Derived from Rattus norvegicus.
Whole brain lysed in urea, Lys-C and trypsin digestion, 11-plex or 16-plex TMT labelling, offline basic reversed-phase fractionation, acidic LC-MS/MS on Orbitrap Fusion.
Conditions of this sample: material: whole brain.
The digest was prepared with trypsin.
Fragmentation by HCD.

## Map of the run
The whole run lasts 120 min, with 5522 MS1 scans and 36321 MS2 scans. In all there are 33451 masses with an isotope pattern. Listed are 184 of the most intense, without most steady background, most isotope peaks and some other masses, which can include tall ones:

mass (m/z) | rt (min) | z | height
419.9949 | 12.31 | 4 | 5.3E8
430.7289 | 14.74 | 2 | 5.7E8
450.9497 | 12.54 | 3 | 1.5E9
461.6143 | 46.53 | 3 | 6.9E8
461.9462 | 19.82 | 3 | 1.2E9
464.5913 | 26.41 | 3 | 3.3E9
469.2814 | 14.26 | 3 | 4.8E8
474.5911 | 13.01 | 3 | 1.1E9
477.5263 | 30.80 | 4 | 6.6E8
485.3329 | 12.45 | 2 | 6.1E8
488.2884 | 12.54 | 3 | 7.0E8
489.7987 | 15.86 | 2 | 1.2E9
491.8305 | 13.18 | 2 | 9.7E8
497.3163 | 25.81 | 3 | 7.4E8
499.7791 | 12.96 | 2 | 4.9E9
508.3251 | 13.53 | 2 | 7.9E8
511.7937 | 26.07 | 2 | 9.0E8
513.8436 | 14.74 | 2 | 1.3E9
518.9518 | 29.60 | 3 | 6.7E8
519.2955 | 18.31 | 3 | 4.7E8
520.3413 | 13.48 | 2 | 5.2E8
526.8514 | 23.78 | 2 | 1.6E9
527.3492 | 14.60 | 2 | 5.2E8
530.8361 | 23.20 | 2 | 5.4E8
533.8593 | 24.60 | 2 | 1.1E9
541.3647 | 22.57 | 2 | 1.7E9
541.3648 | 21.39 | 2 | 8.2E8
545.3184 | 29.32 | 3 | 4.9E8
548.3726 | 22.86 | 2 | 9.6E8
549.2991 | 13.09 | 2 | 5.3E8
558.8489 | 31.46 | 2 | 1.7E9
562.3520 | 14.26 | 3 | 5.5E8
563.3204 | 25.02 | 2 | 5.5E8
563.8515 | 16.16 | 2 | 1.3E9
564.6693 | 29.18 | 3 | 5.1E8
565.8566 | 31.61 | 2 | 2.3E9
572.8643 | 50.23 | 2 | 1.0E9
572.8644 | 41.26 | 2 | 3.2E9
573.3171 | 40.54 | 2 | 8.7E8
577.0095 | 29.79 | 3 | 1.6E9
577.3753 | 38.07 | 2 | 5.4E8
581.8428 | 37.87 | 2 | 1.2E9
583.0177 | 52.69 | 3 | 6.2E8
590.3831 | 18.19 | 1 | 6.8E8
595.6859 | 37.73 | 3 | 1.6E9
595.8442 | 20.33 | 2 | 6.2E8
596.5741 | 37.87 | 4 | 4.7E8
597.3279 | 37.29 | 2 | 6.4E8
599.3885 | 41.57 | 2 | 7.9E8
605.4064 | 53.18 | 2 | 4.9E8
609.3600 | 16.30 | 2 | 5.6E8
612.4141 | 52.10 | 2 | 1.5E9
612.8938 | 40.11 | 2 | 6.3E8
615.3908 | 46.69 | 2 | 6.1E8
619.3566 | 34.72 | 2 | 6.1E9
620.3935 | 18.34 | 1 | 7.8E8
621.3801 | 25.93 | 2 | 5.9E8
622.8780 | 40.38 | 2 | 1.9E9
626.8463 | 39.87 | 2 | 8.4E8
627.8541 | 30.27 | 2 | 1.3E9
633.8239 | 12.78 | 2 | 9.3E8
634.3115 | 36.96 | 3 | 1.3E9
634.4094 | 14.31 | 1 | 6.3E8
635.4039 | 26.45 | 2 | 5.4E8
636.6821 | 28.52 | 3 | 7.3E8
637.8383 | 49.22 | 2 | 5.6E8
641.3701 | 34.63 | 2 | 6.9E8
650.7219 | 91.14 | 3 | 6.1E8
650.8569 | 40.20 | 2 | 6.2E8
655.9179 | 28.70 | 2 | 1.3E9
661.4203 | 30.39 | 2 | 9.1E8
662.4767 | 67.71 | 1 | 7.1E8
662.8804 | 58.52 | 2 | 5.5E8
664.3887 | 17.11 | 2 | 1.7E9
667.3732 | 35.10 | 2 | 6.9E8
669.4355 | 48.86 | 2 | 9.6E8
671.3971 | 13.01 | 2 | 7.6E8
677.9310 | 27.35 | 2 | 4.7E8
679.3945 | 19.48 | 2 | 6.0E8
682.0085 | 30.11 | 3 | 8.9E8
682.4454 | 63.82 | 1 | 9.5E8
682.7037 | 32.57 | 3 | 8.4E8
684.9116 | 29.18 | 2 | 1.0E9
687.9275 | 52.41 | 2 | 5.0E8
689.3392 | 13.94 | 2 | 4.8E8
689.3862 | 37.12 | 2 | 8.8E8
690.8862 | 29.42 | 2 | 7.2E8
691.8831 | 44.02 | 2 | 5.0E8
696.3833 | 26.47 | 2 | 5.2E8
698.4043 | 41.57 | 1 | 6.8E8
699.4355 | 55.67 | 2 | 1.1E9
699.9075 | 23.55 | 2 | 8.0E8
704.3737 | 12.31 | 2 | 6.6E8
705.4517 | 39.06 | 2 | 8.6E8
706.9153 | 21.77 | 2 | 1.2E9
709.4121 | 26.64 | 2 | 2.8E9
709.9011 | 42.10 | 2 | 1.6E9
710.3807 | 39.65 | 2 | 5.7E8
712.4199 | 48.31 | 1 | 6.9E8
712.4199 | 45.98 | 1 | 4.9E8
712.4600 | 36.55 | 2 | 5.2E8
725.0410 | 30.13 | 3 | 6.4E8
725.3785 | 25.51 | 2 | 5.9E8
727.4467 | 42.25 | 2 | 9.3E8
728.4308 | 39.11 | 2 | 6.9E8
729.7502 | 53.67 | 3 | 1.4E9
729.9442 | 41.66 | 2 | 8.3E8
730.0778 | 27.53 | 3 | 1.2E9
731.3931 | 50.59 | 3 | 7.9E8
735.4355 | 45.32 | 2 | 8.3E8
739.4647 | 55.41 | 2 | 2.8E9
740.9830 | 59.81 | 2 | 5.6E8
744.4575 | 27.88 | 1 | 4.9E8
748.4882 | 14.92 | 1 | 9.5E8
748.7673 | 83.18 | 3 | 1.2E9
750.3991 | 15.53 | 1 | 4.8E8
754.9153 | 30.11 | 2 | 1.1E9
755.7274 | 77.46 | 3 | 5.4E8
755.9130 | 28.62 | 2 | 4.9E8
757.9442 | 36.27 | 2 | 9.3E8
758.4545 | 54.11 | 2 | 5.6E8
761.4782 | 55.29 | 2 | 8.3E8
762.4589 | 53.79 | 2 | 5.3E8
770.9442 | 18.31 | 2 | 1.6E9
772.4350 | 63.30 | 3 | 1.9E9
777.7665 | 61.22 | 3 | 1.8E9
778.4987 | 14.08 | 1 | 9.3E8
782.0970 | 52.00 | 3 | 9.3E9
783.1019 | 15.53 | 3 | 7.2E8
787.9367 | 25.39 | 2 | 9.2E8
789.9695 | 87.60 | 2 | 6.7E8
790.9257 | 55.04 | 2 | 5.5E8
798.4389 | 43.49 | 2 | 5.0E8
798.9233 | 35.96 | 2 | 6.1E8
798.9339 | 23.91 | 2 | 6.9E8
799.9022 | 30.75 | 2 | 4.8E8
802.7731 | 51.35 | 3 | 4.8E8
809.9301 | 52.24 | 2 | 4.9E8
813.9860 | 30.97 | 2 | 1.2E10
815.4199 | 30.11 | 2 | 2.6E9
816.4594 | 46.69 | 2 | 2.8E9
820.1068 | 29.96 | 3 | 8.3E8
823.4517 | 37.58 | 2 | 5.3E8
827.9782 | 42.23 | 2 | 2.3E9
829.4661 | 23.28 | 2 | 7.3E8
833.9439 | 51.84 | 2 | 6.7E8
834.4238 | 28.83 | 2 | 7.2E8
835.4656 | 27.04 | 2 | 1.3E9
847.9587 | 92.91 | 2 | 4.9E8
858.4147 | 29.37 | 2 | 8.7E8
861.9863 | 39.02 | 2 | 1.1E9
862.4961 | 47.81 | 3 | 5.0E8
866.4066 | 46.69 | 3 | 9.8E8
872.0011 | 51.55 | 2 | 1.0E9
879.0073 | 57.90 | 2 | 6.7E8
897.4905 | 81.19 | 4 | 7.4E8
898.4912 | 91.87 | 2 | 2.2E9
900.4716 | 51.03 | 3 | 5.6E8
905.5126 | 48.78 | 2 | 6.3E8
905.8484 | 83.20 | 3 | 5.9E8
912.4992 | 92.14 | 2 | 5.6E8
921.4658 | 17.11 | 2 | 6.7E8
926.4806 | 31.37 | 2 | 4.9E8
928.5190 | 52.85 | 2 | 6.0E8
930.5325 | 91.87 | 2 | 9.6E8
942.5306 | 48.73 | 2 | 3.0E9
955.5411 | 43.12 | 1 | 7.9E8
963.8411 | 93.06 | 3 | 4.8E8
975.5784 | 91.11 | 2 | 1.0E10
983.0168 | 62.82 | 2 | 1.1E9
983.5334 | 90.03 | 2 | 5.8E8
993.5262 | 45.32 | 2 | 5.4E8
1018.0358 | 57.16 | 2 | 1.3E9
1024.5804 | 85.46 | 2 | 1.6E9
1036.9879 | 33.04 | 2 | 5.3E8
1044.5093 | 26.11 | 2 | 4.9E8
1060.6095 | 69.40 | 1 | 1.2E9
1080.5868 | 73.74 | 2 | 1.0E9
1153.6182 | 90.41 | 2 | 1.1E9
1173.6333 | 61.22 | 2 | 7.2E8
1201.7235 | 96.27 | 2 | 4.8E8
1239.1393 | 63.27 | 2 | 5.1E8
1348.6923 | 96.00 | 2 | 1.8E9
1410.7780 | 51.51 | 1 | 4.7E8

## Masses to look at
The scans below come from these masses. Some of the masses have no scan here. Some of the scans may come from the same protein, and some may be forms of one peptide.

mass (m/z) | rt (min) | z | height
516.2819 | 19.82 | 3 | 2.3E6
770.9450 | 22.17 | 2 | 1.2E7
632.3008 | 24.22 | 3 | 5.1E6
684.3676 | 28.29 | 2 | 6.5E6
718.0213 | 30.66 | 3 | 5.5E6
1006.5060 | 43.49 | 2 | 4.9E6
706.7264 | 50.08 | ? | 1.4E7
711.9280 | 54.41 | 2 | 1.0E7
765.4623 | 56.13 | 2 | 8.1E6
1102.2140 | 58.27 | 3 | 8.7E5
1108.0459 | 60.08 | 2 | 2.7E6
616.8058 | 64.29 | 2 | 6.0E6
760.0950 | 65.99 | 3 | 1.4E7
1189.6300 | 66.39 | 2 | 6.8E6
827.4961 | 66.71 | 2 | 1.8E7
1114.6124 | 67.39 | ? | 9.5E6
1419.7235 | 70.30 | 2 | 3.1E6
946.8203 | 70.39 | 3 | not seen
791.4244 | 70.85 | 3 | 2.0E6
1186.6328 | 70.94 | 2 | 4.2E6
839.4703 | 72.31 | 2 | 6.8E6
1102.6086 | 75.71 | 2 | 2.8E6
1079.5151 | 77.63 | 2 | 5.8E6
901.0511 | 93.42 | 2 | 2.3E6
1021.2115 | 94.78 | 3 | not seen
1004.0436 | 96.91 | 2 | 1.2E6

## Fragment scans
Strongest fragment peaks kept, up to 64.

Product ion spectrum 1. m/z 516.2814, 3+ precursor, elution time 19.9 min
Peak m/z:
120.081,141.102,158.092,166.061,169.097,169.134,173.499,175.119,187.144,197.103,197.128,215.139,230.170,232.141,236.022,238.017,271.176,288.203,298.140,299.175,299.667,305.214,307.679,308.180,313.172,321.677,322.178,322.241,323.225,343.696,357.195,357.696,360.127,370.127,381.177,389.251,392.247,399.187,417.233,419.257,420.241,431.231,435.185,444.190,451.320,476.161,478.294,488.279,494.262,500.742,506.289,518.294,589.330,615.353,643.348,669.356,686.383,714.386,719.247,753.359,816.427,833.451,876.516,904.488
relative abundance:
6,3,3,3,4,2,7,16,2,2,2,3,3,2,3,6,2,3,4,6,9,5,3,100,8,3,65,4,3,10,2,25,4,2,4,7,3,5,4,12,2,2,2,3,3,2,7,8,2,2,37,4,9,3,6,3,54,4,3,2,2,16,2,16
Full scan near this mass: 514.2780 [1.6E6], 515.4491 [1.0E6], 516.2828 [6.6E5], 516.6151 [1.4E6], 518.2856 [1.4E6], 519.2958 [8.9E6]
Sequence: (tmtpro)-NSHAFPAETIR [99%]
Source protein: Leucine zipper protein 1 (Luzp1, Q9ESV1)
Labelled peaks: 175.119 y(1) | 288.203 y(2) | 389.251 y(3) | 518.294 y(4) | 589.330 y(5) | 686.383 y(6) | 343.696 y(6)^2 | 833.451 y(7) | 417.233 y(7)^2 | 904.488 y(8) | 419.257 b(1) | 506.289 b(2) | 643.348 b(3) | 322.178 b(3)^2 | 714.386 b(4) | 357.696 b(4)^2 | 431.231 b(5)^2 | 158.092 y(1)-NH3 | 271.176 y(2)-NH3 | 669.356 y(6)-NH3 | 816.427 y(7)-NH3 | 488.279 b(2)-H2O | 313.172 b(3)-H2O^2 | 478.294 a(2) | 615.353 a(3) | 141.102 int. PA-CO | 169.097 int. PA | 187.144 int. TI-CO | 197.128 int. TI-H2O | 215.139 int. TI | 298.140 int. PAE | 399.187 int. PAET | 120.081 immonium F | 305.214 tag ion

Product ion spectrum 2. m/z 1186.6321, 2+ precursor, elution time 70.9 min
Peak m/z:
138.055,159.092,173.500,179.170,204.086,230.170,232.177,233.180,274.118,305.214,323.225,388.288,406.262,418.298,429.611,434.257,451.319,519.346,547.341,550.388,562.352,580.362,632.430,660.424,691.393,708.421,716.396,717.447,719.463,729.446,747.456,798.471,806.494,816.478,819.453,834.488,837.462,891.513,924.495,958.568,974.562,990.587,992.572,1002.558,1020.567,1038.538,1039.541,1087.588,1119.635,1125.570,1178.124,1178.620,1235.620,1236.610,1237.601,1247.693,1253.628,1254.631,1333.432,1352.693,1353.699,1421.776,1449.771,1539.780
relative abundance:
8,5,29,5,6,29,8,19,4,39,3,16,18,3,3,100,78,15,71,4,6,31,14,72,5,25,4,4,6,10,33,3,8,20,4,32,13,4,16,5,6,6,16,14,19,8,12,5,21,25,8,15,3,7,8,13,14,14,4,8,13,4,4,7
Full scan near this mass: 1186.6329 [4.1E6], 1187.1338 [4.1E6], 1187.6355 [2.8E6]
Sequence: (tmtpro)-ELLSSWVQSNSEQEK(tmtpro) [99%]
Source protein: Inter-alpha-trypsin inhibitor heavy chain 5 (Itih5, M0RAR2)
Labelled peaks: 451.319 y(1) | 580.362 y(2) | 708.421 y(3) | 837.462 y(4) | 924.495 y(5) | 1038.538 y(6) | 1125.570 y(7) | 1253.628 y(8) | 1352.693 y(9) | 434.257 b(1) | 547.341 b(2) | 660.424 b(3) | 747.456 b(4) | 834.488 b(5) | 1020.567 b(6) | 1119.635 b(7) | 1247.693 b(8) | 562.352 y(2)-H2O | 691.393 y(3)-NH3 | 819.453 y(4)-H2O | 1235.620 y(8)-H2O | 1236.610 y(8)-NH3 | 729.446 b(4)-H2O | 816.478 b(5)-H2O | 1002.558 b(6)-H2O | 406.262 a(1) | 519.346 a(2) | 632.430 a(3) | 719.463 a(4) | 806.494 a(5) | 992.572 a(6) | 1178.124 precursor-NH3^2 | 274.118 int. SW | 159.092 immonium W | 305.214 tag ion | 1178.620 precursor-NH3^2 isotope | 1254.631 y(8) isotope | 1353.699 y(9) isotope

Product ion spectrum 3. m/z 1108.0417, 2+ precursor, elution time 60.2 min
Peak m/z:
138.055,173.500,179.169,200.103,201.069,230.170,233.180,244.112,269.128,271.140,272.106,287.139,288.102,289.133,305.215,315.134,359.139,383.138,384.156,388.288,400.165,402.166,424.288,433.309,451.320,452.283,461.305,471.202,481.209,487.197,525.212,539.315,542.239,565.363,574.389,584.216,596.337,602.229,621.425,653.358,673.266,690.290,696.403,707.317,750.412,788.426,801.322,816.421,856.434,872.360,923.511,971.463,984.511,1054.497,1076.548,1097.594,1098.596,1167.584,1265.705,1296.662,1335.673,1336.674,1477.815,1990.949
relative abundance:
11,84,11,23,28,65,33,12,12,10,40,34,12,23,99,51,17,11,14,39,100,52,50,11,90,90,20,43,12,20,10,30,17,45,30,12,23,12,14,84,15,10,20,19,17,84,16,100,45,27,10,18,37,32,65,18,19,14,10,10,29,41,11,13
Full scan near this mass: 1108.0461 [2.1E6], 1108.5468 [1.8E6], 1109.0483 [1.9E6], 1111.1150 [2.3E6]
Sequence: (tmtpro)-FSGGYPALM(ox)DC(cam)MNK(tmtpro) [99%]
Source protein: Nipsnap homolog 1 (Nipsnap1, A0A8I6ALY8)
Labelled peaks: 451.320 y(1) | 565.363 y(2) | 696.403 y(3) | 856.434 y(4) | 971.463 y(5) | 452.283 b(1) | 539.315 b(2) | 596.337 b(3) | 653.358 b(4) | 816.421 b(5) | 984.511 b(7) | 1097.594 b(8) | 433.309 y(1)-H2O | 1054.497 y(6)-CH4SO | 1167.584 y(7)-CH4SO | 1335.673 y(9)-CH4SO | 424.288 a(1) | 788.426 a(5) | 305.215 tag ion | 1098.596 b(8) isotope | 1336.674 y(9)-CH4SO isotope

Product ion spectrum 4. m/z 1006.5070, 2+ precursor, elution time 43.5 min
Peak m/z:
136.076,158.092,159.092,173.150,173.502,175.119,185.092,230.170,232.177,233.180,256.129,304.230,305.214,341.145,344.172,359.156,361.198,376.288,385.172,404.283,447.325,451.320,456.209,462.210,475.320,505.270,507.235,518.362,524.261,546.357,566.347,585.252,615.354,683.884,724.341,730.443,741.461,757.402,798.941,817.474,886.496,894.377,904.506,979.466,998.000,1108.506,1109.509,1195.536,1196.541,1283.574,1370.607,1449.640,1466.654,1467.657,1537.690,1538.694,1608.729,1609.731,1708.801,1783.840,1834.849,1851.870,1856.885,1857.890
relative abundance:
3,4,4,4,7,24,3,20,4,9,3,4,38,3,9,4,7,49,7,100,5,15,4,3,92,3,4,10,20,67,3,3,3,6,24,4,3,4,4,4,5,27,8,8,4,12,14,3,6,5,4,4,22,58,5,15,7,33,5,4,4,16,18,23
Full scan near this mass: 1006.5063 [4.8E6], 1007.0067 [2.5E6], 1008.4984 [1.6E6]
Sequence: (tmtpro)-VAAPSSSPSAEAEYWR [99%]
Source protein: ARFGEF family member 3 (Arfgef3, A0A8I5ZMK5)
Labelled peaks: 175.119 y(1) | 361.198 y(2) | 524.261 y(3) | 724.341 y(5) | 1108.506 y(9) | 1195.536 y(10) | 1466.654 y(13) | 1537.690 y(14) | 1608.729 y(15) | 404.283 b(1) | 475.320 b(2) | 546.357 b(3) | 730.443 b(5) | 817.474 b(6) | 904.506 b(7) | 158.092 y(1)-NH3 | 344.172 y(2)-NH3 | 507.235 y(3)-NH3 | 1449.640 y(13)-NH3 | 886.496 b(7)-H2O | 376.288 a(1) | 447.325 a(2) | 518.362 a(3) | 998.000 precursor-NH3^2 | 185.092 int. PS | 256.129 int. APS | 359.156 int. PSSS | 385.172 int. PSAE | 456.209 int. PSSSP | 585.252 int. PSAEAE | 136.076 immonium Y | 159.092 immonium W | 305.214 tag ion | 1109.509 y(9) isotope

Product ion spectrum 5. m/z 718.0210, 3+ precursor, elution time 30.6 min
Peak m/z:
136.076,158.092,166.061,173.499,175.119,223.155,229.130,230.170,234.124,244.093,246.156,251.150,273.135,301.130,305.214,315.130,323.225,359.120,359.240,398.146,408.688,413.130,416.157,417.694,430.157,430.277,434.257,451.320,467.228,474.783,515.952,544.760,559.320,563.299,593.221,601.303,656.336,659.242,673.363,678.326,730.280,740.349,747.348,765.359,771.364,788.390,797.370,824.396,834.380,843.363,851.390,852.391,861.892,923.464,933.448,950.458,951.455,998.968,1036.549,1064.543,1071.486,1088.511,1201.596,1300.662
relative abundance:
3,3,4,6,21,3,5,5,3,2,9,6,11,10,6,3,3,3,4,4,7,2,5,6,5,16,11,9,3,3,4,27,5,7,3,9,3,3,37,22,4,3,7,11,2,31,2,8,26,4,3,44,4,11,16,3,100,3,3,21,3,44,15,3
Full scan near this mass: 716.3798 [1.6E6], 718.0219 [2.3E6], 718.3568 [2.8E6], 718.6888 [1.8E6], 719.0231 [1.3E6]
Sequence: (tmtpro)-EEDSSVIHYDNEAIAR [99%]
Source protein: Chromodomain helicase DNA binding protein 3 (Chd3, A0A8I6GIY0)
Labelled peaks: 175.119 y(1) | 246.156 y(2) | 359.240 y(3) | 430.277 y(4) | 559.320 y(5) | 673.363 y(6) | 788.390 y(7) | 1088.511 y(9) | 544.760 y(9)^2 | 1300.662 y(11) | 434.257 b(1) | 563.299 b(2) | 678.326 b(3) | 765.359 b(4) | 852.391 b(5) | 951.455 b(6) | 1064.543 b(7) | 1201.596 b(8) | 601.303 b(8)^2 | 740.349 b(10)^2 | 797.370 b(11)^2 | 861.892 b(12)^2 | 158.092 y(1)-NH3 | 229.130 y(2)-NH3 | 656.336 y(6)-NH3 | 771.364 y(7)-NH3 | 467.228 y(8)-H2O^2 | 1071.486 y(9)-NH3 | 851.390 y(15)-NH3^2 | 747.348 b(4)-H2O | 834.380 b(5)-H2O | 933.448 b(6)-H2O | 824.396 a(5) | 923.464 a(6) | 1036.549 a(7) | 223.155 int. IH-CO | 244.093 int. NE | 251.150 int. IH | 273.135 int. HY-CO | 301.130 int. HY | 315.130 int. NEA | 359.120 int. DNE | 416.157 int. HYD | 430.157 int. DNEA | 136.076 immonium Y | 305.214 tag ion

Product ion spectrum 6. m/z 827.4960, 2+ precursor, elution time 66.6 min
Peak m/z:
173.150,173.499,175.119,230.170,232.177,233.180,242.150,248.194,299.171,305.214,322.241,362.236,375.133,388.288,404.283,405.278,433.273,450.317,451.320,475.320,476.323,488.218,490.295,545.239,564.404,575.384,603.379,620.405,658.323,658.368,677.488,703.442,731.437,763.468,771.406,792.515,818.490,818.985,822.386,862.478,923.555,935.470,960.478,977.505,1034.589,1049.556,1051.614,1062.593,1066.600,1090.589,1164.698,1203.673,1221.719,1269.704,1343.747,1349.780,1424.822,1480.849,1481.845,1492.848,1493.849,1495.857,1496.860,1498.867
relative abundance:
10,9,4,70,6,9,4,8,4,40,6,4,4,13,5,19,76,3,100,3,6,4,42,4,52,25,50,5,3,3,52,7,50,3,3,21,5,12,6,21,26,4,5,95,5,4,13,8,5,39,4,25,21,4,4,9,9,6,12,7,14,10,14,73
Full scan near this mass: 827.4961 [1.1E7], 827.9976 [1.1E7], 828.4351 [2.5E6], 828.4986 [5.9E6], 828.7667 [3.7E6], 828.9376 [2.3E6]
Sequence: (tmtpro)-QGLQMDILK(tmtpro) [99%]
Source protein: Vesicular inhibitory amino acid transporter (Slc32a1, O35458)
Labelled peaks: 451.320 y(1) | 564.404 y(2) | 677.488 y(3) | 792.515 y(4) | 923.555 y(5) | 1051.614 y(6) | 1164.698 y(7) | 1221.719 y(8) | 433.273 b(1) | 490.295 b(2) | 603.379 b(3) | 731.437 b(4) | 862.478 b(5) | 977.505 b(6) | 1090.589 b(7) | 1203.673 b(8) | 1034.589 y(6)-NH3 | 960.478 b(6)-NH3 | 405.278 a(1) | 575.384 a(3) | 703.442 a(4) | 1062.593 a(7) | 818.490 precursor-H2O^2 | 818.985 precursor-NH3^2 | 242.150 int. LQ | 299.171 int. GLQ | 375.133 int. QMD | 488.218 int. LQMD | 305.214 tag ion

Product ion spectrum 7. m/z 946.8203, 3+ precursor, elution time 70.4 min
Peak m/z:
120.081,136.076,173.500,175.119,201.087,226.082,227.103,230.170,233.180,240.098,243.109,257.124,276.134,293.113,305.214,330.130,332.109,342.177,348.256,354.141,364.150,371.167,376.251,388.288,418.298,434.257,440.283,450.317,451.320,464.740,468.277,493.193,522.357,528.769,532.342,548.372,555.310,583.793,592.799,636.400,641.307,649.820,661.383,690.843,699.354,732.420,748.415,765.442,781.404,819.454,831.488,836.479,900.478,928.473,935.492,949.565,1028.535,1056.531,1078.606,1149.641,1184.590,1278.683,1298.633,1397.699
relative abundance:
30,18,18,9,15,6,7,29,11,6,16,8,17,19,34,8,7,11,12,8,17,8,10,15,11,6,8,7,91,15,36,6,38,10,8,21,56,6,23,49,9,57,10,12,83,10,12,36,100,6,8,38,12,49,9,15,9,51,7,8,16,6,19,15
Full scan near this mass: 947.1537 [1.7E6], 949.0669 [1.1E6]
Sequence: (tmtpro)-YSPEFQQNVYEAELAENAK(tmtpro) [99%]
Source protein: Protocadherin Fat 2 (Fat2, O88277)
Labelled peaks: 451.320 y(1) | 522.357 y(2) | 636.400 y(3) | 765.442 y(4) | 836.479 y(5) | 949.565 y(6) | 1078.606 y(7) | 1149.641 y(8) | 1278.683 y(9) | 468.277 b(1) | 555.310 b(2) | 781.404 b(4) | 928.473 b(5) | 1056.531 b(6) | 1184.590 b(7) | 1298.633 b(8) | 1397.699 b(9) | 748.415 y(4)-NH3 | 819.454 y(5)-NH3 | 440.283 a(1) | 900.478 a(5) | 1028.535 a(6) | 201.087 int. EA | 227.103 int. PE | 243.109 int. QN | 257.124 int. QQ | 276.134 int. FQ | 293.113 int. YE | 330.130 int. EAE | 342.177 int. QNV | 364.150 int. YEA | 371.167 int. QQN | 493.193 int. YEAE | 120.081 immonium F | 136.076 immonium Y | 305.214 tag ion

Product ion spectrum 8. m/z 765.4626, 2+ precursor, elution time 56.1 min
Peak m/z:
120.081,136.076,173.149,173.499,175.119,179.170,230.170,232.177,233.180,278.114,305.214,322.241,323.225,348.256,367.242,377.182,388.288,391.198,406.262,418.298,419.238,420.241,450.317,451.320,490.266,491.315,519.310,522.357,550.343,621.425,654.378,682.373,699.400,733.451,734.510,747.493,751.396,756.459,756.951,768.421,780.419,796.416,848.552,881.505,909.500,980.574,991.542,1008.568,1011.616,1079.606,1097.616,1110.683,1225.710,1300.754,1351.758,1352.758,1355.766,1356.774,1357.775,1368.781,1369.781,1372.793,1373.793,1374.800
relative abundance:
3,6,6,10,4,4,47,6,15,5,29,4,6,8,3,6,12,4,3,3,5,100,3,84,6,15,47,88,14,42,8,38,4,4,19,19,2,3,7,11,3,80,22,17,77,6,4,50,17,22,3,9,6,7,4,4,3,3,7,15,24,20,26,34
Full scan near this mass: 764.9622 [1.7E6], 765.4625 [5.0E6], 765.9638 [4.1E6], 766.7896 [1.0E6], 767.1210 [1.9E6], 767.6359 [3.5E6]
Sequence: (tmtpro)-DVYNLVAK(tmtpro) [99%]
Source protein: Protocadherin Fat 2 (Fat2, O88277)
Labelled peaks: 451.320 y(1) | 522.357 y(2) | 621.425 y(3) | 734.510 y(4) | 848.552 y(5) | 1011.616 y(6) | 1110.683 y(7) | 420.241 b(1) | 519.310 b(2) | 682.373 b(3) | 796.416 b(4) | 909.500 b(5) | 1008.568 b(6) | 1079.606 b(7) | 991.542 b(6)-NH3 | 491.315 a(2) | 654.378 a(3) | 768.421 a(4) | 881.505 a(5) | 980.574 a(6) | 756.459 precursor-H2O^2 | 756.951 precursor-NH3^2 | 278.114 int. YN | 377.182 int. VYN | 391.198 int. YNL | 490.266 int. VYNL | 136.076 immonium Y | 305.214 tag ion

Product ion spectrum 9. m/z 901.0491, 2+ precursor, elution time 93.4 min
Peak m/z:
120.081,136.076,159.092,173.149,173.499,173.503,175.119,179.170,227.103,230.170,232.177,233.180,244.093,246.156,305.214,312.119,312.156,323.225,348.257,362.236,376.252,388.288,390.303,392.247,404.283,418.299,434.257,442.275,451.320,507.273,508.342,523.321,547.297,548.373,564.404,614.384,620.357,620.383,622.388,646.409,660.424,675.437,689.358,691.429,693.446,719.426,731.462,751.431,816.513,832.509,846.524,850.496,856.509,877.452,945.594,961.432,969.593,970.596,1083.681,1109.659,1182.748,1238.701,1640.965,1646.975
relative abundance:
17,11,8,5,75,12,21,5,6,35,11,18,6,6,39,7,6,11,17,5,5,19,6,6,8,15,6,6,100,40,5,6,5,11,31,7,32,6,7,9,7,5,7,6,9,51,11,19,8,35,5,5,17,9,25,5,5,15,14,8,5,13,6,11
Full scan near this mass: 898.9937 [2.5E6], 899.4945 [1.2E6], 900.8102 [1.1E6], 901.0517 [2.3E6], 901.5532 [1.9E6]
Sequence: (tmtpro)-SDLVLLYELK(tmtpro) [99%]
Source protein: DNA methyltransferase 1-associated protein 1 (Dmap1, F7FQE3)
Labelled peaks: 451.320 y(1) | 564.404 y(2) | 693.446 y(3) | 856.509 y(4) | 969.593 y(5) | 392.247 b(1) | 507.273 b(2) | 620.357 b(3) | 719.426 b(4) | 832.509 b(5) | 945.594 b(6) | 675.437 y(3)-H2O | 691.429 a(4) | 136.076 immonium Y | 305.214 tag ion

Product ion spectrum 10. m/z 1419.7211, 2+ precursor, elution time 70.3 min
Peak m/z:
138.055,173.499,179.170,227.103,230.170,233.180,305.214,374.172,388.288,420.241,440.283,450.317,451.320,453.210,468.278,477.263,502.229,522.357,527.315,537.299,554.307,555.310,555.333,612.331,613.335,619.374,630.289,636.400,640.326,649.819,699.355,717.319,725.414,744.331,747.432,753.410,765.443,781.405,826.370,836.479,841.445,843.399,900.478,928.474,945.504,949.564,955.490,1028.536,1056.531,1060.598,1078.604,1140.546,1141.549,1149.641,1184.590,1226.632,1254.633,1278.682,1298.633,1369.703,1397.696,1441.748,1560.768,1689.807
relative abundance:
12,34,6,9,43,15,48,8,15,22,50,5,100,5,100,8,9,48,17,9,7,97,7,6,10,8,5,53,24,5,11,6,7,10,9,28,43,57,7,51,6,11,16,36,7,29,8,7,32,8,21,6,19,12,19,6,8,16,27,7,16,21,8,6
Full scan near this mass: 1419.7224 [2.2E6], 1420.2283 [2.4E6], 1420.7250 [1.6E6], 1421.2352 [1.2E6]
The same neutral mass as scan 7, in a different charge state and at about the same time. The peaks in common include that scan's y(2), y(3), y(4), y(5), y(6), y(7), y(8) and y(9).
Sequence: (tmtpro)-YSPEFQQNVYEAELAENAK(tmtpro) [99%]
Source protein: Protocadherin Fat 2 (Fat2, O88277)
Labelled peaks: 451.320 y(1) | 522.357 y(2) | 636.400 y(3) | 765.443 y(4) | 836.479 y(5) | 949.564 y(6) | 1078.604 y(7) | 1149.641 y(8) | 1278.682 y(9) | 1441.748 y(10) | 468.278 b(1) | 555.310 b(2) | 781.405 b(4) | 928.474 b(5) | 1056.531 b(6) | 1184.590 b(7) | 1298.633 b(8) | 1397.696 b(9) | 1560.768 b(10) | 1689.807 b(11) | 619.374 y(3)-NH3 | 747.432 y(4)-H2O | 1060.598 y(7)-H2O | 537.299 b(2)-H2O | 440.283 a(1) | 527.315 a(2) | 753.410 a(4) | 900.478 a(5) | 1028.536 a(6) | 1369.703 a(9) | 227.103 int. PE | 374.172 int. PEF | 502.229 int. PEFQ | 630.289 int. PEFQQ | 744.331 int. PEFQQN | 305.214 tag ion

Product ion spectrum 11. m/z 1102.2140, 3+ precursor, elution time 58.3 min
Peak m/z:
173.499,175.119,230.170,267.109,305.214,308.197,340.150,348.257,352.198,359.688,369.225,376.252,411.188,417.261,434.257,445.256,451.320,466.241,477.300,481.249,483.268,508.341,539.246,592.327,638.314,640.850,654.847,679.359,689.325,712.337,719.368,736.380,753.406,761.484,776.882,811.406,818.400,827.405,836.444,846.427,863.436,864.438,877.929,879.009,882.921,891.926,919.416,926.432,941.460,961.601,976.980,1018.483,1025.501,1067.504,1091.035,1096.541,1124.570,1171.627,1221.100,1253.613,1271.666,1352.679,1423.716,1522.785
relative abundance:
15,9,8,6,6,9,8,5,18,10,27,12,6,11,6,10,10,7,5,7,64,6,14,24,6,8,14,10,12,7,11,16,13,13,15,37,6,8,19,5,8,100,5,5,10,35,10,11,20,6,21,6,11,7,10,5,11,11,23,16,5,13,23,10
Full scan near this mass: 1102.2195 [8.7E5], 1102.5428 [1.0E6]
Sequence: (tmtpro)-ATDSGQPPLHEDTEVAVEVVDVNDNPPR [99%]
Source protein: Protocadherin Fat 2 (Fat2, O88277)
Labelled peaks: 175.119 y(1) | 369.225 y(3) | 483.268 y(4) | 712.337 y(6) | 811.406 y(7) | 926.432 y(8) | 1025.501 y(9) | 1124.570 y(10) | 1253.613 y(11) | 1352.679 y(12) | 1423.716 y(13) | 1522.785 y(14) | 1067.504 y(19)^2 | 1221.100 y(22)^2 | 376.252 b(1) | 477.300 b(2) | 592.327 b(3) | 679.359 b(4) | 736.380 b(5) | 864.438 b(6) | 1171.627 b(9) | 654.847 b(10)^2 | 719.368 b(11)^2 | 776.882 b(12)^2 | 827.405 b(13)^2 | 891.926 b(14)^2 | 941.460 b(15)^2 | 976.980 b(16)^2 | 1091.035 b(18)^2 | 352.198 y(3)-NH3 | 466.241 y(4)-NH3 | 846.427 b(6)-H2O | 818.400 b(13)-H2O^2 | 882.921 b(14)-H2O^2 | 348.257 a(1) | 836.444 a(6) | 1096.541 precursor-NH3^3 | 267.109 int. HE | 308.197 int. PPL | 445.256 int. PPLH | 689.325 int. PPLHED | 305.214 tag ion

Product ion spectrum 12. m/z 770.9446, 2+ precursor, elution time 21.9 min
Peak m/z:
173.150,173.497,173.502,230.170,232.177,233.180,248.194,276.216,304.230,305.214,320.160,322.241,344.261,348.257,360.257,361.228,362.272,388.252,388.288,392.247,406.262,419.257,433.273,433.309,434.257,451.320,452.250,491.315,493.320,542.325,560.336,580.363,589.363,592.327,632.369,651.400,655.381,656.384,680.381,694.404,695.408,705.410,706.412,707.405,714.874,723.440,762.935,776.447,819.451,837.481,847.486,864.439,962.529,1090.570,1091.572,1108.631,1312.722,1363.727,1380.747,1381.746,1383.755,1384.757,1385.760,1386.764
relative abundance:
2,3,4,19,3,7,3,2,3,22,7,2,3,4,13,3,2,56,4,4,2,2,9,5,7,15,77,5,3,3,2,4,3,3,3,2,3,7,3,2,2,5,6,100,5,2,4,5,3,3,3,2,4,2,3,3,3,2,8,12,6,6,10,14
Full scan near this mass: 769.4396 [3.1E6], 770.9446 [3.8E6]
Sequence: (tmtpro)-ETGIAANEK(tmtpro) [90%]
Source protein: N(6)-adenosine-methyltransferase non-catalytic subunit METTL14 (Mettl14, A6HVI9)
Labelled peaks: 451.320 y(1) | 580.363 y(2) | 694.404 y(3) | 434.257 b(1) | 592.327 b(3) | 705.410 b(4) | 776.447 b(5) | 847.486 b(6) | 1090.570 b(8) | 433.309 y(1)-H2O | 819.451 y(5)-NH3 | 406.262 a(1) | 305.214 tag ion

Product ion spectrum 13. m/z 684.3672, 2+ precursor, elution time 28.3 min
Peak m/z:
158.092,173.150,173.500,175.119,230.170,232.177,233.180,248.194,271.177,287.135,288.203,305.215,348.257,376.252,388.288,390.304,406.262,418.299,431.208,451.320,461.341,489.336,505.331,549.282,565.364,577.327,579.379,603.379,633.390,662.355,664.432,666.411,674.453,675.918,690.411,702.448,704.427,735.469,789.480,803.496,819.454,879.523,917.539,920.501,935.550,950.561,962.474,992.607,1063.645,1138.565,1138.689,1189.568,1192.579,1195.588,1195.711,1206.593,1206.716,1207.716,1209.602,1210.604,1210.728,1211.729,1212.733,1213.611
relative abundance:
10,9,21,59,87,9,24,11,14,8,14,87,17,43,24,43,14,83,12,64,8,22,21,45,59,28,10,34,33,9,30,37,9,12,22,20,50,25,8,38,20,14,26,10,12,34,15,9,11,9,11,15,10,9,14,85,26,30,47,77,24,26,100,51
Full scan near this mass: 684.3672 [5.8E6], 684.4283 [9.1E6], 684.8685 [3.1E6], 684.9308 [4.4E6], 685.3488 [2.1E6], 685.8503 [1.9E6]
Sequence: (tmtpro)-TGNLETC(cam)LR [90%]
Source protein: ARF GTPase-activating protein GIT1 (Git1, Q9Z272) (or a close relative)
Labelled peaks: 175.119 y(1) | 288.203 y(2) | 549.282 y(4) | 962.474 y(8) | 406.262 b(1) | 577.327 b(3) | 690.411 b(4) | 819.454 b(5) | 920.501 b(6) | 158.092 y(1)-NH3 | 271.177 y(2)-NH3 | 431.208 y(3)-NH3 | 305.215 tag ion

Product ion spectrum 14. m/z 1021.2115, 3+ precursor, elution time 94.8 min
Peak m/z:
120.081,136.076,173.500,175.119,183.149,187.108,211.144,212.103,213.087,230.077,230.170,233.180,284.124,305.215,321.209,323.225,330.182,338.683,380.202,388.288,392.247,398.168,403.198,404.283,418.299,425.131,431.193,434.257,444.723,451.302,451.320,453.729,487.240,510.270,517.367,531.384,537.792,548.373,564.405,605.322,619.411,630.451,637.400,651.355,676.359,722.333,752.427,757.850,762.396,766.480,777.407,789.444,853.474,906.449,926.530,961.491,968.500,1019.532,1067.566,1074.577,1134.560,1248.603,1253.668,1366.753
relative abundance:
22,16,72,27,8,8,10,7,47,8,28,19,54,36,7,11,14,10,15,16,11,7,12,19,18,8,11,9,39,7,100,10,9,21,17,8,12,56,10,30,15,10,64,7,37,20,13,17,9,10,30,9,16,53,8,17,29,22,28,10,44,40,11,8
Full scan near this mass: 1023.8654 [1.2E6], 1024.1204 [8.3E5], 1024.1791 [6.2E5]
Sequence: (tmtpro)-EQNIGDIQVLDGYFVHYFAPK(tmtpro) [90%]
Source protein: Inter-alpha-trypsin inhibitor heavy chain 5 (Itih5, M0RAR2)
Labelled peaks: 451.320 y(1) | 548.373 y(2) | 619.411 y(3) | 766.480 y(4) | 434.257 b(1) | 676.359 b(3) | 789.444 b(4) | 961.491 b(6) | 1074.577 b(7) | 120.081 immonium F | 136.076 immonium Y | 305.215 tag ion

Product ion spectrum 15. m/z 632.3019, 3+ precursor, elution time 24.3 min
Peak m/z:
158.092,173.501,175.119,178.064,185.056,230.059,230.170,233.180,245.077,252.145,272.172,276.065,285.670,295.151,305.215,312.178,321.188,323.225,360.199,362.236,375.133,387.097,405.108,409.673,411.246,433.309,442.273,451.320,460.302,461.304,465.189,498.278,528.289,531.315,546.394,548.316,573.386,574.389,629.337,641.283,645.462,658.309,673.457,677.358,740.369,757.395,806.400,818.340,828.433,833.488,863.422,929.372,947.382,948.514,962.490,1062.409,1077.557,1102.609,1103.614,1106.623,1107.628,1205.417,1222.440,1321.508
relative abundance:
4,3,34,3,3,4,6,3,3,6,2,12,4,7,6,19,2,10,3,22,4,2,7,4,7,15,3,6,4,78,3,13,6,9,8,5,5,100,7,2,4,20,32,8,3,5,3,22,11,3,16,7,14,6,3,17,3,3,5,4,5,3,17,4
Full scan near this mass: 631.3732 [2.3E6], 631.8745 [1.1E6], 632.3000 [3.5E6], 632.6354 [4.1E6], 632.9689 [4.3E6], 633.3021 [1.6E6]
Sequence: (tmtpro)-GVLVC(cam)DEC(cam)C(cam)SVHR [99%]
Source protein: ARF GTPase-activating protein GIT1 (Git1, Q9Z272)
Labelled peaks: 175.119 y(1) | 312.178 y(2) | 411.246 y(3) | 498.278 y(4) | 658.309 y(5) | 818.340 y(6) | 409.673 y(6)^2 | 947.382 y(7) | 1062.409 y(8) | 1222.440 y(9) | 1321.508 y(10) | 362.236 b(1) | 461.304 b(2) | 574.389 b(3) | 673.457 b(4) | 833.488 b(5) | 948.514 b(6) | 1077.557 b(7) | 158.092 y(1)-NH3 | 295.151 y(2)-NH3 | 641.283 y(5)-NH3 | 929.372 y(7)-H2O | 465.189 y(7)-H2O^2 | 1205.417 y(9)-NH3 | 433.309 a(2) | 546.394 a(3) | 645.462 a(4) | 245.077 int. DE | 276.065 int. C(cam)D | 375.133 int. VC(cam)D | 387.097 int. C(cam)DE-H2O | 405.108 int. C(cam)DE | 305.215 tag ion

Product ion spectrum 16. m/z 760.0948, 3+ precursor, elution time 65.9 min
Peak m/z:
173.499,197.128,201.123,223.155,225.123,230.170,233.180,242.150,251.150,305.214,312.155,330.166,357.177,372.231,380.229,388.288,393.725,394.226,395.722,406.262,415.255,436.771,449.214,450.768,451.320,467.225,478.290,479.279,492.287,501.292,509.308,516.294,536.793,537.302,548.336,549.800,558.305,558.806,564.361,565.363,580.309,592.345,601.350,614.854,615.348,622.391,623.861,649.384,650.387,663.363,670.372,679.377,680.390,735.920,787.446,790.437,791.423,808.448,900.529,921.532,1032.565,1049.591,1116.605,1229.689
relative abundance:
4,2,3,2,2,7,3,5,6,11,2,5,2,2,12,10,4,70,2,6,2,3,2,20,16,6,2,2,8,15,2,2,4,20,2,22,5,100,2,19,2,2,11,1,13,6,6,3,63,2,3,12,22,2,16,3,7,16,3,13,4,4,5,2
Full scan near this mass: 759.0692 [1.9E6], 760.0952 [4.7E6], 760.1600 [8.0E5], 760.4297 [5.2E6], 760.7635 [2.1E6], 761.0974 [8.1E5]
Sequence: (tmtpro)-TMLHLTDIQLQDNK(tmtpro) [99%]
Source protein: Phosphatidylinositol-3-phosphatase SAC1 (Sacm1l, Q9ES21)
Labelled peaks: 451.320 y(1) | 565.363 y(2) | 680.390 y(3) | 808.448 y(4) | 921.532 y(5) | 1049.591 y(6) | 406.262 b(1) | 537.302 b(2) | 650.387 b(3) | 787.446 b(4) | 394.226 b(4)^2 | 900.529 b(5) | 450.768 b(5)^2 | 501.292 b(6)^2 | 1116.605 b(7) | 558.806 b(7)^2 | 1229.689 b(8) | 615.348 b(8)^2 | 679.377 b(9)^2 | 735.920 b(10)^2 | 548.336 y(2)-NH3 | 663.363 y(3)-NH3 | 790.437 y(4)-H2O | 791.423 y(4)-NH3 | 395.722 y(4)-H2O^2 | 1032.565 y(6)-NH3 | 516.294 y(6)-H2O^2 | 492.287 b(6)-H2O^2 | 549.800 b(7)-H2O^2 | 670.372 b(9)-H2O^2 | 509.308 a(2) | 622.391 a(3) | 223.155 int. LH-CO | 242.150 int. IQ | 251.150 int. LH | 312.155 int. LTD-H2O | 330.166 int. LTD | 357.177 int. DIQ | 467.225 int. HLTD | 305.214 tag ion

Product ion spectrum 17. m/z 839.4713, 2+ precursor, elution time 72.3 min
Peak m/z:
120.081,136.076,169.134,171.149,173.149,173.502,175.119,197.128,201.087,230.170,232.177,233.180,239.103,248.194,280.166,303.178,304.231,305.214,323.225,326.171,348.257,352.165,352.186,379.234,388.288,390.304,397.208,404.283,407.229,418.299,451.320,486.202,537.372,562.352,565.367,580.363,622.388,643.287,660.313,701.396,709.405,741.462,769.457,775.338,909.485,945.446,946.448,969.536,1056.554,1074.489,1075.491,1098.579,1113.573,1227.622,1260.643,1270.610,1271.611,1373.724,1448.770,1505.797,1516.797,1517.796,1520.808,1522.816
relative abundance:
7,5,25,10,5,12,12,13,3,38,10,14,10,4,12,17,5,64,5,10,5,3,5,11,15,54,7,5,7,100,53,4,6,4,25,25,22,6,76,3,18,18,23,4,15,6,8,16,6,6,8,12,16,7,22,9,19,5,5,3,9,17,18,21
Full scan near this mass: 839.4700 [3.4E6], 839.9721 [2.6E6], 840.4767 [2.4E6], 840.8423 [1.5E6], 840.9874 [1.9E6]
Sequence: (tmtpro)-IFGFAEEEK(tmtpro) [99%]
Source protein: Macrophage mannose receptor 1 (Mrc1, D3ZD31)
Labelled peaks: 451.320 y(1) | 580.363 y(2) | 709.405 y(3) | 909.485 y(5) | 1056.554 y(6) | 1113.573 y(7) | 1260.643 y(8) | 418.299 b(1) | 565.367 b(2) | 622.388 b(3) | 769.457 b(4) | 969.536 b(6) | 1098.579 b(7) | 1227.622 b(8) | 562.352 y(2)-H2O | 390.304 a(1) | 537.372 a(2) | 741.462 a(4) | 201.087 int. AE | 352.165 int. FGF | 120.081 immonium F | 305.214 tag ion

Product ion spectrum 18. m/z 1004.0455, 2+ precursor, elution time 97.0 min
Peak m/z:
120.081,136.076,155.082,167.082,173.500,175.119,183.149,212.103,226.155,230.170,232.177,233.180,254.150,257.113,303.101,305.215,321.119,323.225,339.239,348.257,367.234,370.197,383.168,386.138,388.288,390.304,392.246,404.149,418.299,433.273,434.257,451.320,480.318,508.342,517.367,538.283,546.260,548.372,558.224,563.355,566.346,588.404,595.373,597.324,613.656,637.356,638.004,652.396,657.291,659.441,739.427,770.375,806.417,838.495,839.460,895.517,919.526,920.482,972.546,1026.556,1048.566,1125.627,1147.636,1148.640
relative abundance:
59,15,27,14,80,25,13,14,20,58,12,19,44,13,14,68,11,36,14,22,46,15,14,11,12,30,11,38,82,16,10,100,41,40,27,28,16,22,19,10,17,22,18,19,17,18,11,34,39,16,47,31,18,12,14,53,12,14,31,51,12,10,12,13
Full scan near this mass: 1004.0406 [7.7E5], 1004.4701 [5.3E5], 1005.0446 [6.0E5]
Sequence: (tmtpro)-LVAAMEEVFM(ox)DK(tmtpro) [99%]
Source protein: Deubiquitinating protein VCPIP1 (Vcpip1, Q8CF97)
Labelled peaks: 451.320 y(1) | 566.346 y(2) | 418.299 b(1) | 517.367 b(2) | 588.404 b(3) | 659.441 b(4) | 919.526 b(6) | 1048.566 b(7) | 1147.636 b(8) | 895.517 y(5)-CH4SO | 390.304 a(1) | 120.081 immonium F | 305.215 tag ion | 1148.640 b(8) isotope

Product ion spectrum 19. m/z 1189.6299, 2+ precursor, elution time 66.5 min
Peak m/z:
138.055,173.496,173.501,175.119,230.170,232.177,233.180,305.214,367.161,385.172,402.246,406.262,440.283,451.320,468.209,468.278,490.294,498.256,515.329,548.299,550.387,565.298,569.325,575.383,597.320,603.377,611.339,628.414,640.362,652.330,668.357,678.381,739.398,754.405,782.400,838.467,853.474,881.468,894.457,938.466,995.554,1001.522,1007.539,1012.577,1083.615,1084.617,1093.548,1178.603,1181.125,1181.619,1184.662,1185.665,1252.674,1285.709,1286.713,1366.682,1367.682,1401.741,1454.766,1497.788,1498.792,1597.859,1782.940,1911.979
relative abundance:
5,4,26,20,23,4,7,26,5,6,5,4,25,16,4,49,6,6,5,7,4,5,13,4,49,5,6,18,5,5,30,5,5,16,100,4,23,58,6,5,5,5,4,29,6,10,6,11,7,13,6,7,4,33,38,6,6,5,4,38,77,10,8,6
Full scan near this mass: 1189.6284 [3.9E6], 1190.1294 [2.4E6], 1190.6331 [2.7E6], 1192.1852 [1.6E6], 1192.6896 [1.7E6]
Sequence: (tmtpro)-YEANVPDTTAPGTELLQVR [99%]
Source protein: Protocadherin Fat 2 (Fat2, O88277)
Labelled peaks: 175.119 y(1) | 402.246 y(3) | 515.329 y(4) | 628.414 y(5) | 1012.577 y(9) | 1083.615 y(10) | 1184.662 y(11) | 1285.709 y(12) | 1497.788 y(14) | 468.278 b(1) | 597.320 b(2) | 668.357 b(3) | 782.400 b(4) | 881.468 b(5) | 1093.548 b(7) | 1366.682 b(10) | 995.554 y(9)-NH3 | 440.283 a(1) | 569.325 a(2) | 640.362 a(3) | 754.405 a(4) | 853.474 a(5) | 1181.125 precursor-NH3^2 | 385.172 int. PGTE | 498.256 int. PGTEL | 611.339 int. PGTELL | 305.214 tag ion | 1181.619 precursor-NH3^2 isotope | 1185.665 y(11) isotope | 1286.713 y(12) isotope | 1367.682 b(10) isotope

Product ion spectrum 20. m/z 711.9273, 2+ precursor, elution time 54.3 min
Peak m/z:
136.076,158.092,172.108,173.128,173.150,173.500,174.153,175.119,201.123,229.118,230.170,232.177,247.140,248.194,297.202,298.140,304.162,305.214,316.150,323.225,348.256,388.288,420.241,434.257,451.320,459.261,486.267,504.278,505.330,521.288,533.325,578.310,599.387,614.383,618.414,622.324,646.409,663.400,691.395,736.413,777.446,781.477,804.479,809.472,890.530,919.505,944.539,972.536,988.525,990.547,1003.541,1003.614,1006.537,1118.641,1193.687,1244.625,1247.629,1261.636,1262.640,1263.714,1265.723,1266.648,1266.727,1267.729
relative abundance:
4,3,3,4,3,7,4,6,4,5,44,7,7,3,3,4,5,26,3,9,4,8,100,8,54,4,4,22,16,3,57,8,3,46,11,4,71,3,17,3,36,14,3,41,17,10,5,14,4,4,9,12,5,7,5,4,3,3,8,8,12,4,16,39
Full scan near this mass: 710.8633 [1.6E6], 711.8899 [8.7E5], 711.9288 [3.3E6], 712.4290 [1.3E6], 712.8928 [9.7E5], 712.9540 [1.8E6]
Sequence: (tmtpro)-DIINPDK(tmtpro) [90%]
Source protein: DNA methyltransferase 1-associated protein 1 (Dmap1, F7FQE3)
Labelled peaks: 451.320 y(1) | 663.400 y(3) | 777.446 y(4) | 890.530 y(5) | 1003.614 y(6) | 420.241 b(1) | 533.325 b(2) | 646.409 b(3) | 972.536 b(6) | 505.330 a(2) | 618.414 a(3) | 944.539 a(6) | 305.214 tag ion

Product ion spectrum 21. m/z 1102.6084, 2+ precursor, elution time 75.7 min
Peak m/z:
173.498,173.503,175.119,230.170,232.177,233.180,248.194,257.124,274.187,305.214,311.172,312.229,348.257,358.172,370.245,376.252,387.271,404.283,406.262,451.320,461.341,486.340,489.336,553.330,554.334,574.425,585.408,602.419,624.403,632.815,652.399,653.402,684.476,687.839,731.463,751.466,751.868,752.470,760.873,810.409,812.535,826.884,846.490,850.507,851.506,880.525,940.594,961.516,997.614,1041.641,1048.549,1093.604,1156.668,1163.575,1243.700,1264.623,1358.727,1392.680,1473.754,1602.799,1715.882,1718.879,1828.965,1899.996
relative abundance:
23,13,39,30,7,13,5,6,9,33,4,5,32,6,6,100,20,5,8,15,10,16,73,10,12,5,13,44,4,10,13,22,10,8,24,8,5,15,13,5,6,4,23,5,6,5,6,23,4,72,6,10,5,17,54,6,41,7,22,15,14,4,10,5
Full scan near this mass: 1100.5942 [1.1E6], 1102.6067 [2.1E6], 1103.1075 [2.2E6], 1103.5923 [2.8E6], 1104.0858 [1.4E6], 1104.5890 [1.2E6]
Sequence: (tmtpro)-ALLEDDSDTQQVVVLVR [99%]
Source protein: Protocadherin gamma-C5 (Pcdhgc5, C6JUM5)
Labelled peaks: 175.119 y(1) | 274.187 y(2) | 387.271 y(3) | 486.340 y(4) | 585.408 y(5) | 684.476 y(6) | 812.535 y(7) | 940.594 y(8) | 1041.641 y(9) | 1156.668 y(10) | 1243.700 y(11) | 1358.727 y(12) | 1473.754 y(13) | 1602.799 y(14) | 1715.882 y(15) | 1828.965 y(16) | 376.252 b(1) | 489.336 b(2) | 602.419 b(3) | 731.463 b(4) | 846.490 b(5) | 961.516 b(6) | 1048.549 b(7) | 1163.575 b(8) | 1264.623 b(9) | 1392.680 b(10) | 1718.879 b(13) | 370.245 y(3)-NH3 | 348.257 a(1) | 461.341 a(2) | 574.425 a(3) | 1093.604 precursor-H2O^2 | 257.124 int. QQ | 312.229 int. VVL | 358.172 int. TQQ | 305.214 tag ion

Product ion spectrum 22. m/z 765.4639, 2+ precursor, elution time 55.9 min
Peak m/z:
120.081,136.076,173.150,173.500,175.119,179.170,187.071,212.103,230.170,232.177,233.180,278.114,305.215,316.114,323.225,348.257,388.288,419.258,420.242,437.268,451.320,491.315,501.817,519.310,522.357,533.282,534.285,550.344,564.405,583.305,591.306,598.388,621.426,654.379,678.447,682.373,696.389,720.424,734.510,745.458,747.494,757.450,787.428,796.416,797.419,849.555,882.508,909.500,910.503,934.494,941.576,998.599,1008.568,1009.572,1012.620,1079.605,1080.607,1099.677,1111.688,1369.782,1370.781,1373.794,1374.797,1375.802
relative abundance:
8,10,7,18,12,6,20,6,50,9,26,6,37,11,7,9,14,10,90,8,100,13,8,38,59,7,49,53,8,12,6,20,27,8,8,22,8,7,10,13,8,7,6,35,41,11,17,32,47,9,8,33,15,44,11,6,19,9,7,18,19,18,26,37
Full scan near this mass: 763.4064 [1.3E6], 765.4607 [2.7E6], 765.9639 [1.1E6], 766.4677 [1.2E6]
The same precursor as scan 8 and at about the same time. Shared peaks include that scan's b(4), b(5), b(6), b(7), y(1), y(2), y(3) and y(4).
Sequence: (tmtpro)-DVYNLVAK(tmtpro) [99%]
Source protein: Protocadherin Fat 2 (Fat2, O88277)
Labelled peaks: 451.320 y(1) | 522.357 y(2) | 621.426 y(3) | 734.510 y(4) | 420.242 b(1) | 519.310 b(2) | 682.373 b(3) | 796.416 b(4) | 909.500 b(5) | 1008.568 b(6) | 1079.605 b(7) | 491.315 a(2) | 654.379 a(3) | 136.076 immonium Y | 305.215 tag ion

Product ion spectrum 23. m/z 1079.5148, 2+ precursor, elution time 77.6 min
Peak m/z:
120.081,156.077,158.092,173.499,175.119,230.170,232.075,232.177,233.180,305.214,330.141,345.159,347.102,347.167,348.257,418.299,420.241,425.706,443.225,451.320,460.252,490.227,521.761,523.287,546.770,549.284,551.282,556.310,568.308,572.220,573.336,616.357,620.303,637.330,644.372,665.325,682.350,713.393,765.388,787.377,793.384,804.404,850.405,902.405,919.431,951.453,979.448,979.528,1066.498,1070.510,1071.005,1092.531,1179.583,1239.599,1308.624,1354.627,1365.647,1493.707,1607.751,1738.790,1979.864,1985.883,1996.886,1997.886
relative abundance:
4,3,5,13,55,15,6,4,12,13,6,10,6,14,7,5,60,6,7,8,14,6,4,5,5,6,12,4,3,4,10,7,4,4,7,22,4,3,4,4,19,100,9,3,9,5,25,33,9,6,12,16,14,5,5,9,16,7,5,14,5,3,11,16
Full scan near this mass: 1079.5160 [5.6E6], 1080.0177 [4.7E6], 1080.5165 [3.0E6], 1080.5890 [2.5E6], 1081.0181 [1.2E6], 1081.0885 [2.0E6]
Sequence: (tmtpro)-DMNQGELFDC(cam)ALLGDR [99%]
Source protein: Deubiquitinating protein VCPIP1 (Vcpip1, Q8CF97)
Labelled peaks: 175.119 y(1) | 347.167 y(3) | 460.252 y(4) | 573.336 y(5) | 644.372 y(6) | 804.404 y(7) | 919.431 y(8) | 1066.498 y(9) | 1179.583 y(10) | 1308.624 y(11) | 1365.647 y(12) | 1493.707 y(13) | 1607.751 y(14) | 1738.790 y(15) | 420.241 b(1) | 551.282 b(2) | 665.325 b(3) | 793.384 b(4) | 850.405 b(5) | 979.448 b(6) | 1092.531 b(7) | 1239.599 b(8) | 1354.627 b(9) | 158.092 y(1)-NH3 | 330.141 y(3)-NH3 | 443.225 y(4)-NH3 | 556.310 y(5)-NH3 | 787.377 y(7)-NH3 | 902.405 y(8)-NH3 | 523.287 a(2) | 637.330 a(3) | 765.388 a(4) | 951.453 a(6) | 1070.510 precursor-H2O^2 | 1071.005 precursor-NH3^2 | 232.075 int. C(cam)A | 345.159 int. C(cam)AL | 347.102 int. DC(cam)A | 120.081 immonium F | 305.214 tag ion

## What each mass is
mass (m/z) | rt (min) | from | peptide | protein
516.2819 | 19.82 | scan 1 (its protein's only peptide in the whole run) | (tmtpro)-NSHAFPAETIR | Luzp1 (rests on one peptide)
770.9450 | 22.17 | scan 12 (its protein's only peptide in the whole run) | (tmtpro)-ETGIAANEK(tmtpro) | Mettl14 (rests on one peptide)
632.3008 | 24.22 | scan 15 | (tmtpro)-GVLVC(cam)DEC(cam)C(cam)SVHR | Git1
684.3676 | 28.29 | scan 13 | (tmtpro)-TGNLETC(cam)LR | Git1 (or a close relative)
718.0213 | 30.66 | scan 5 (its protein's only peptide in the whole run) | (tmtpro)-EEDSSVIHYDNEAIAR | Chd3 (rests on one peptide)
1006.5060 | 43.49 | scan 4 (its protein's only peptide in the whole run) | (tmtpro)-VAAPSSSPSAEAEYWR | Arfgef3 (rests on one peptide)
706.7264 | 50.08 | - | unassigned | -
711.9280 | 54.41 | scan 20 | (tmtpro)-DIINPDK(tmtpro) | Dmap1
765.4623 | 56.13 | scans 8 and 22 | (tmtpro)-DVYNLVAK(tmtpro) | Fat2
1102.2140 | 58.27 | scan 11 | (tmtpro)-ATDSGQPPLHEDTEVAVEVVDVNDNPPR | Fat2
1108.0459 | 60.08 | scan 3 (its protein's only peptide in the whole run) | (tmtpro)-FSGGYPALM(ox)DC(cam)MNK(tmtpro) | Nipsnap1 (rests on one peptide)
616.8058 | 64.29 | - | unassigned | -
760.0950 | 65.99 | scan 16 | (tmtpro)-TMLHLTDIQLQDNK(tmtpro) | Sacm1l
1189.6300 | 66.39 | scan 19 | (tmtpro)-YEANVPDTTAPGTELLQVR | Fat2
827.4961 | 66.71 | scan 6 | (tmtpro)-QGLQMDILK(tmtpro) | Slc32a1
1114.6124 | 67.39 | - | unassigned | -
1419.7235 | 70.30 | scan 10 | (tmtpro)-YSPEFQQNVYEAELAENAK(tmtpro) | Fat2
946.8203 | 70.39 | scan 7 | (tmtpro)-YSPEFQQNVYEAELAENAK(tmtpro) | Fat2
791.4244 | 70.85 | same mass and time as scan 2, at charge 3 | (tmtpro)-ELLSSWVQSNSEQEK(tmtpro) | Itih5
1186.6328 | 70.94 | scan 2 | (tmtpro)-ELLSSWVQSNSEQEK(tmtpro) | Itih5
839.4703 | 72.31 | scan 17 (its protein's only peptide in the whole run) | (tmtpro)-IFGFAEEEK(tmtpro) | Mrc1 (rests on one peptide)
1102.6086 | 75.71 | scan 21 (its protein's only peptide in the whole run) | (tmtpro)-ALLEDDSDTQQVVVLVR | Pcdhgc5 (rests on one peptide)
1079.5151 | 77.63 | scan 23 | (tmtpro)-DMNQGELFDC(cam)ALLGDR | Vcpip1
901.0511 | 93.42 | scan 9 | (tmtpro)-SDLVLLYELK(tmtpro) | Dmap1
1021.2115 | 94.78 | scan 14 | (tmtpro)-EQNIGDIQVLDGYFVHYFAPK(tmtpro) | Itih5
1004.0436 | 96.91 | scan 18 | (tmtpro)-LVAAMEEVFM(ox)DK(tmtpro) | Vcpip1

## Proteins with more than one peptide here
- Scans 2 and 14: 2 peptides of Inter-alpha-trypsin inhibitor heavy chain 5 (Itih5, M0RAR2). These scans cover residues 311-331 and 628-642 of its 997 residues.
- Scans 7, 8, 10, 11, 19 and 22: 4 peptides of Protocadherin Fat 2 (Fat2, O88277). These scans cover residues 1560-1578, 2477-2495, 3081-3088 and 3400-3427 of its 4351 residues.
- Scans 9 and 20: 2 peptides of DNA methyltransferase 1-associated protein 1 (Dmap1, F7FQE3). These scans cover residues 29-35 and 369-378 of its 468 residues.
- Scans 13 and 15: 2 peptides of ARF GTPase-activating protein GIT1 (Git1, Q9Z272). These scans cover residues 27-39 and 143-151 of its 770 residues. 1 of the peptides could also come from a close relative.
- Scans 18 and 23: 2 peptides of Deubiquitinating protein VCPIP1 (Vcpip1, Q8CF97). These scans cover residues 150-165 and 412-423 of its 1221 residues.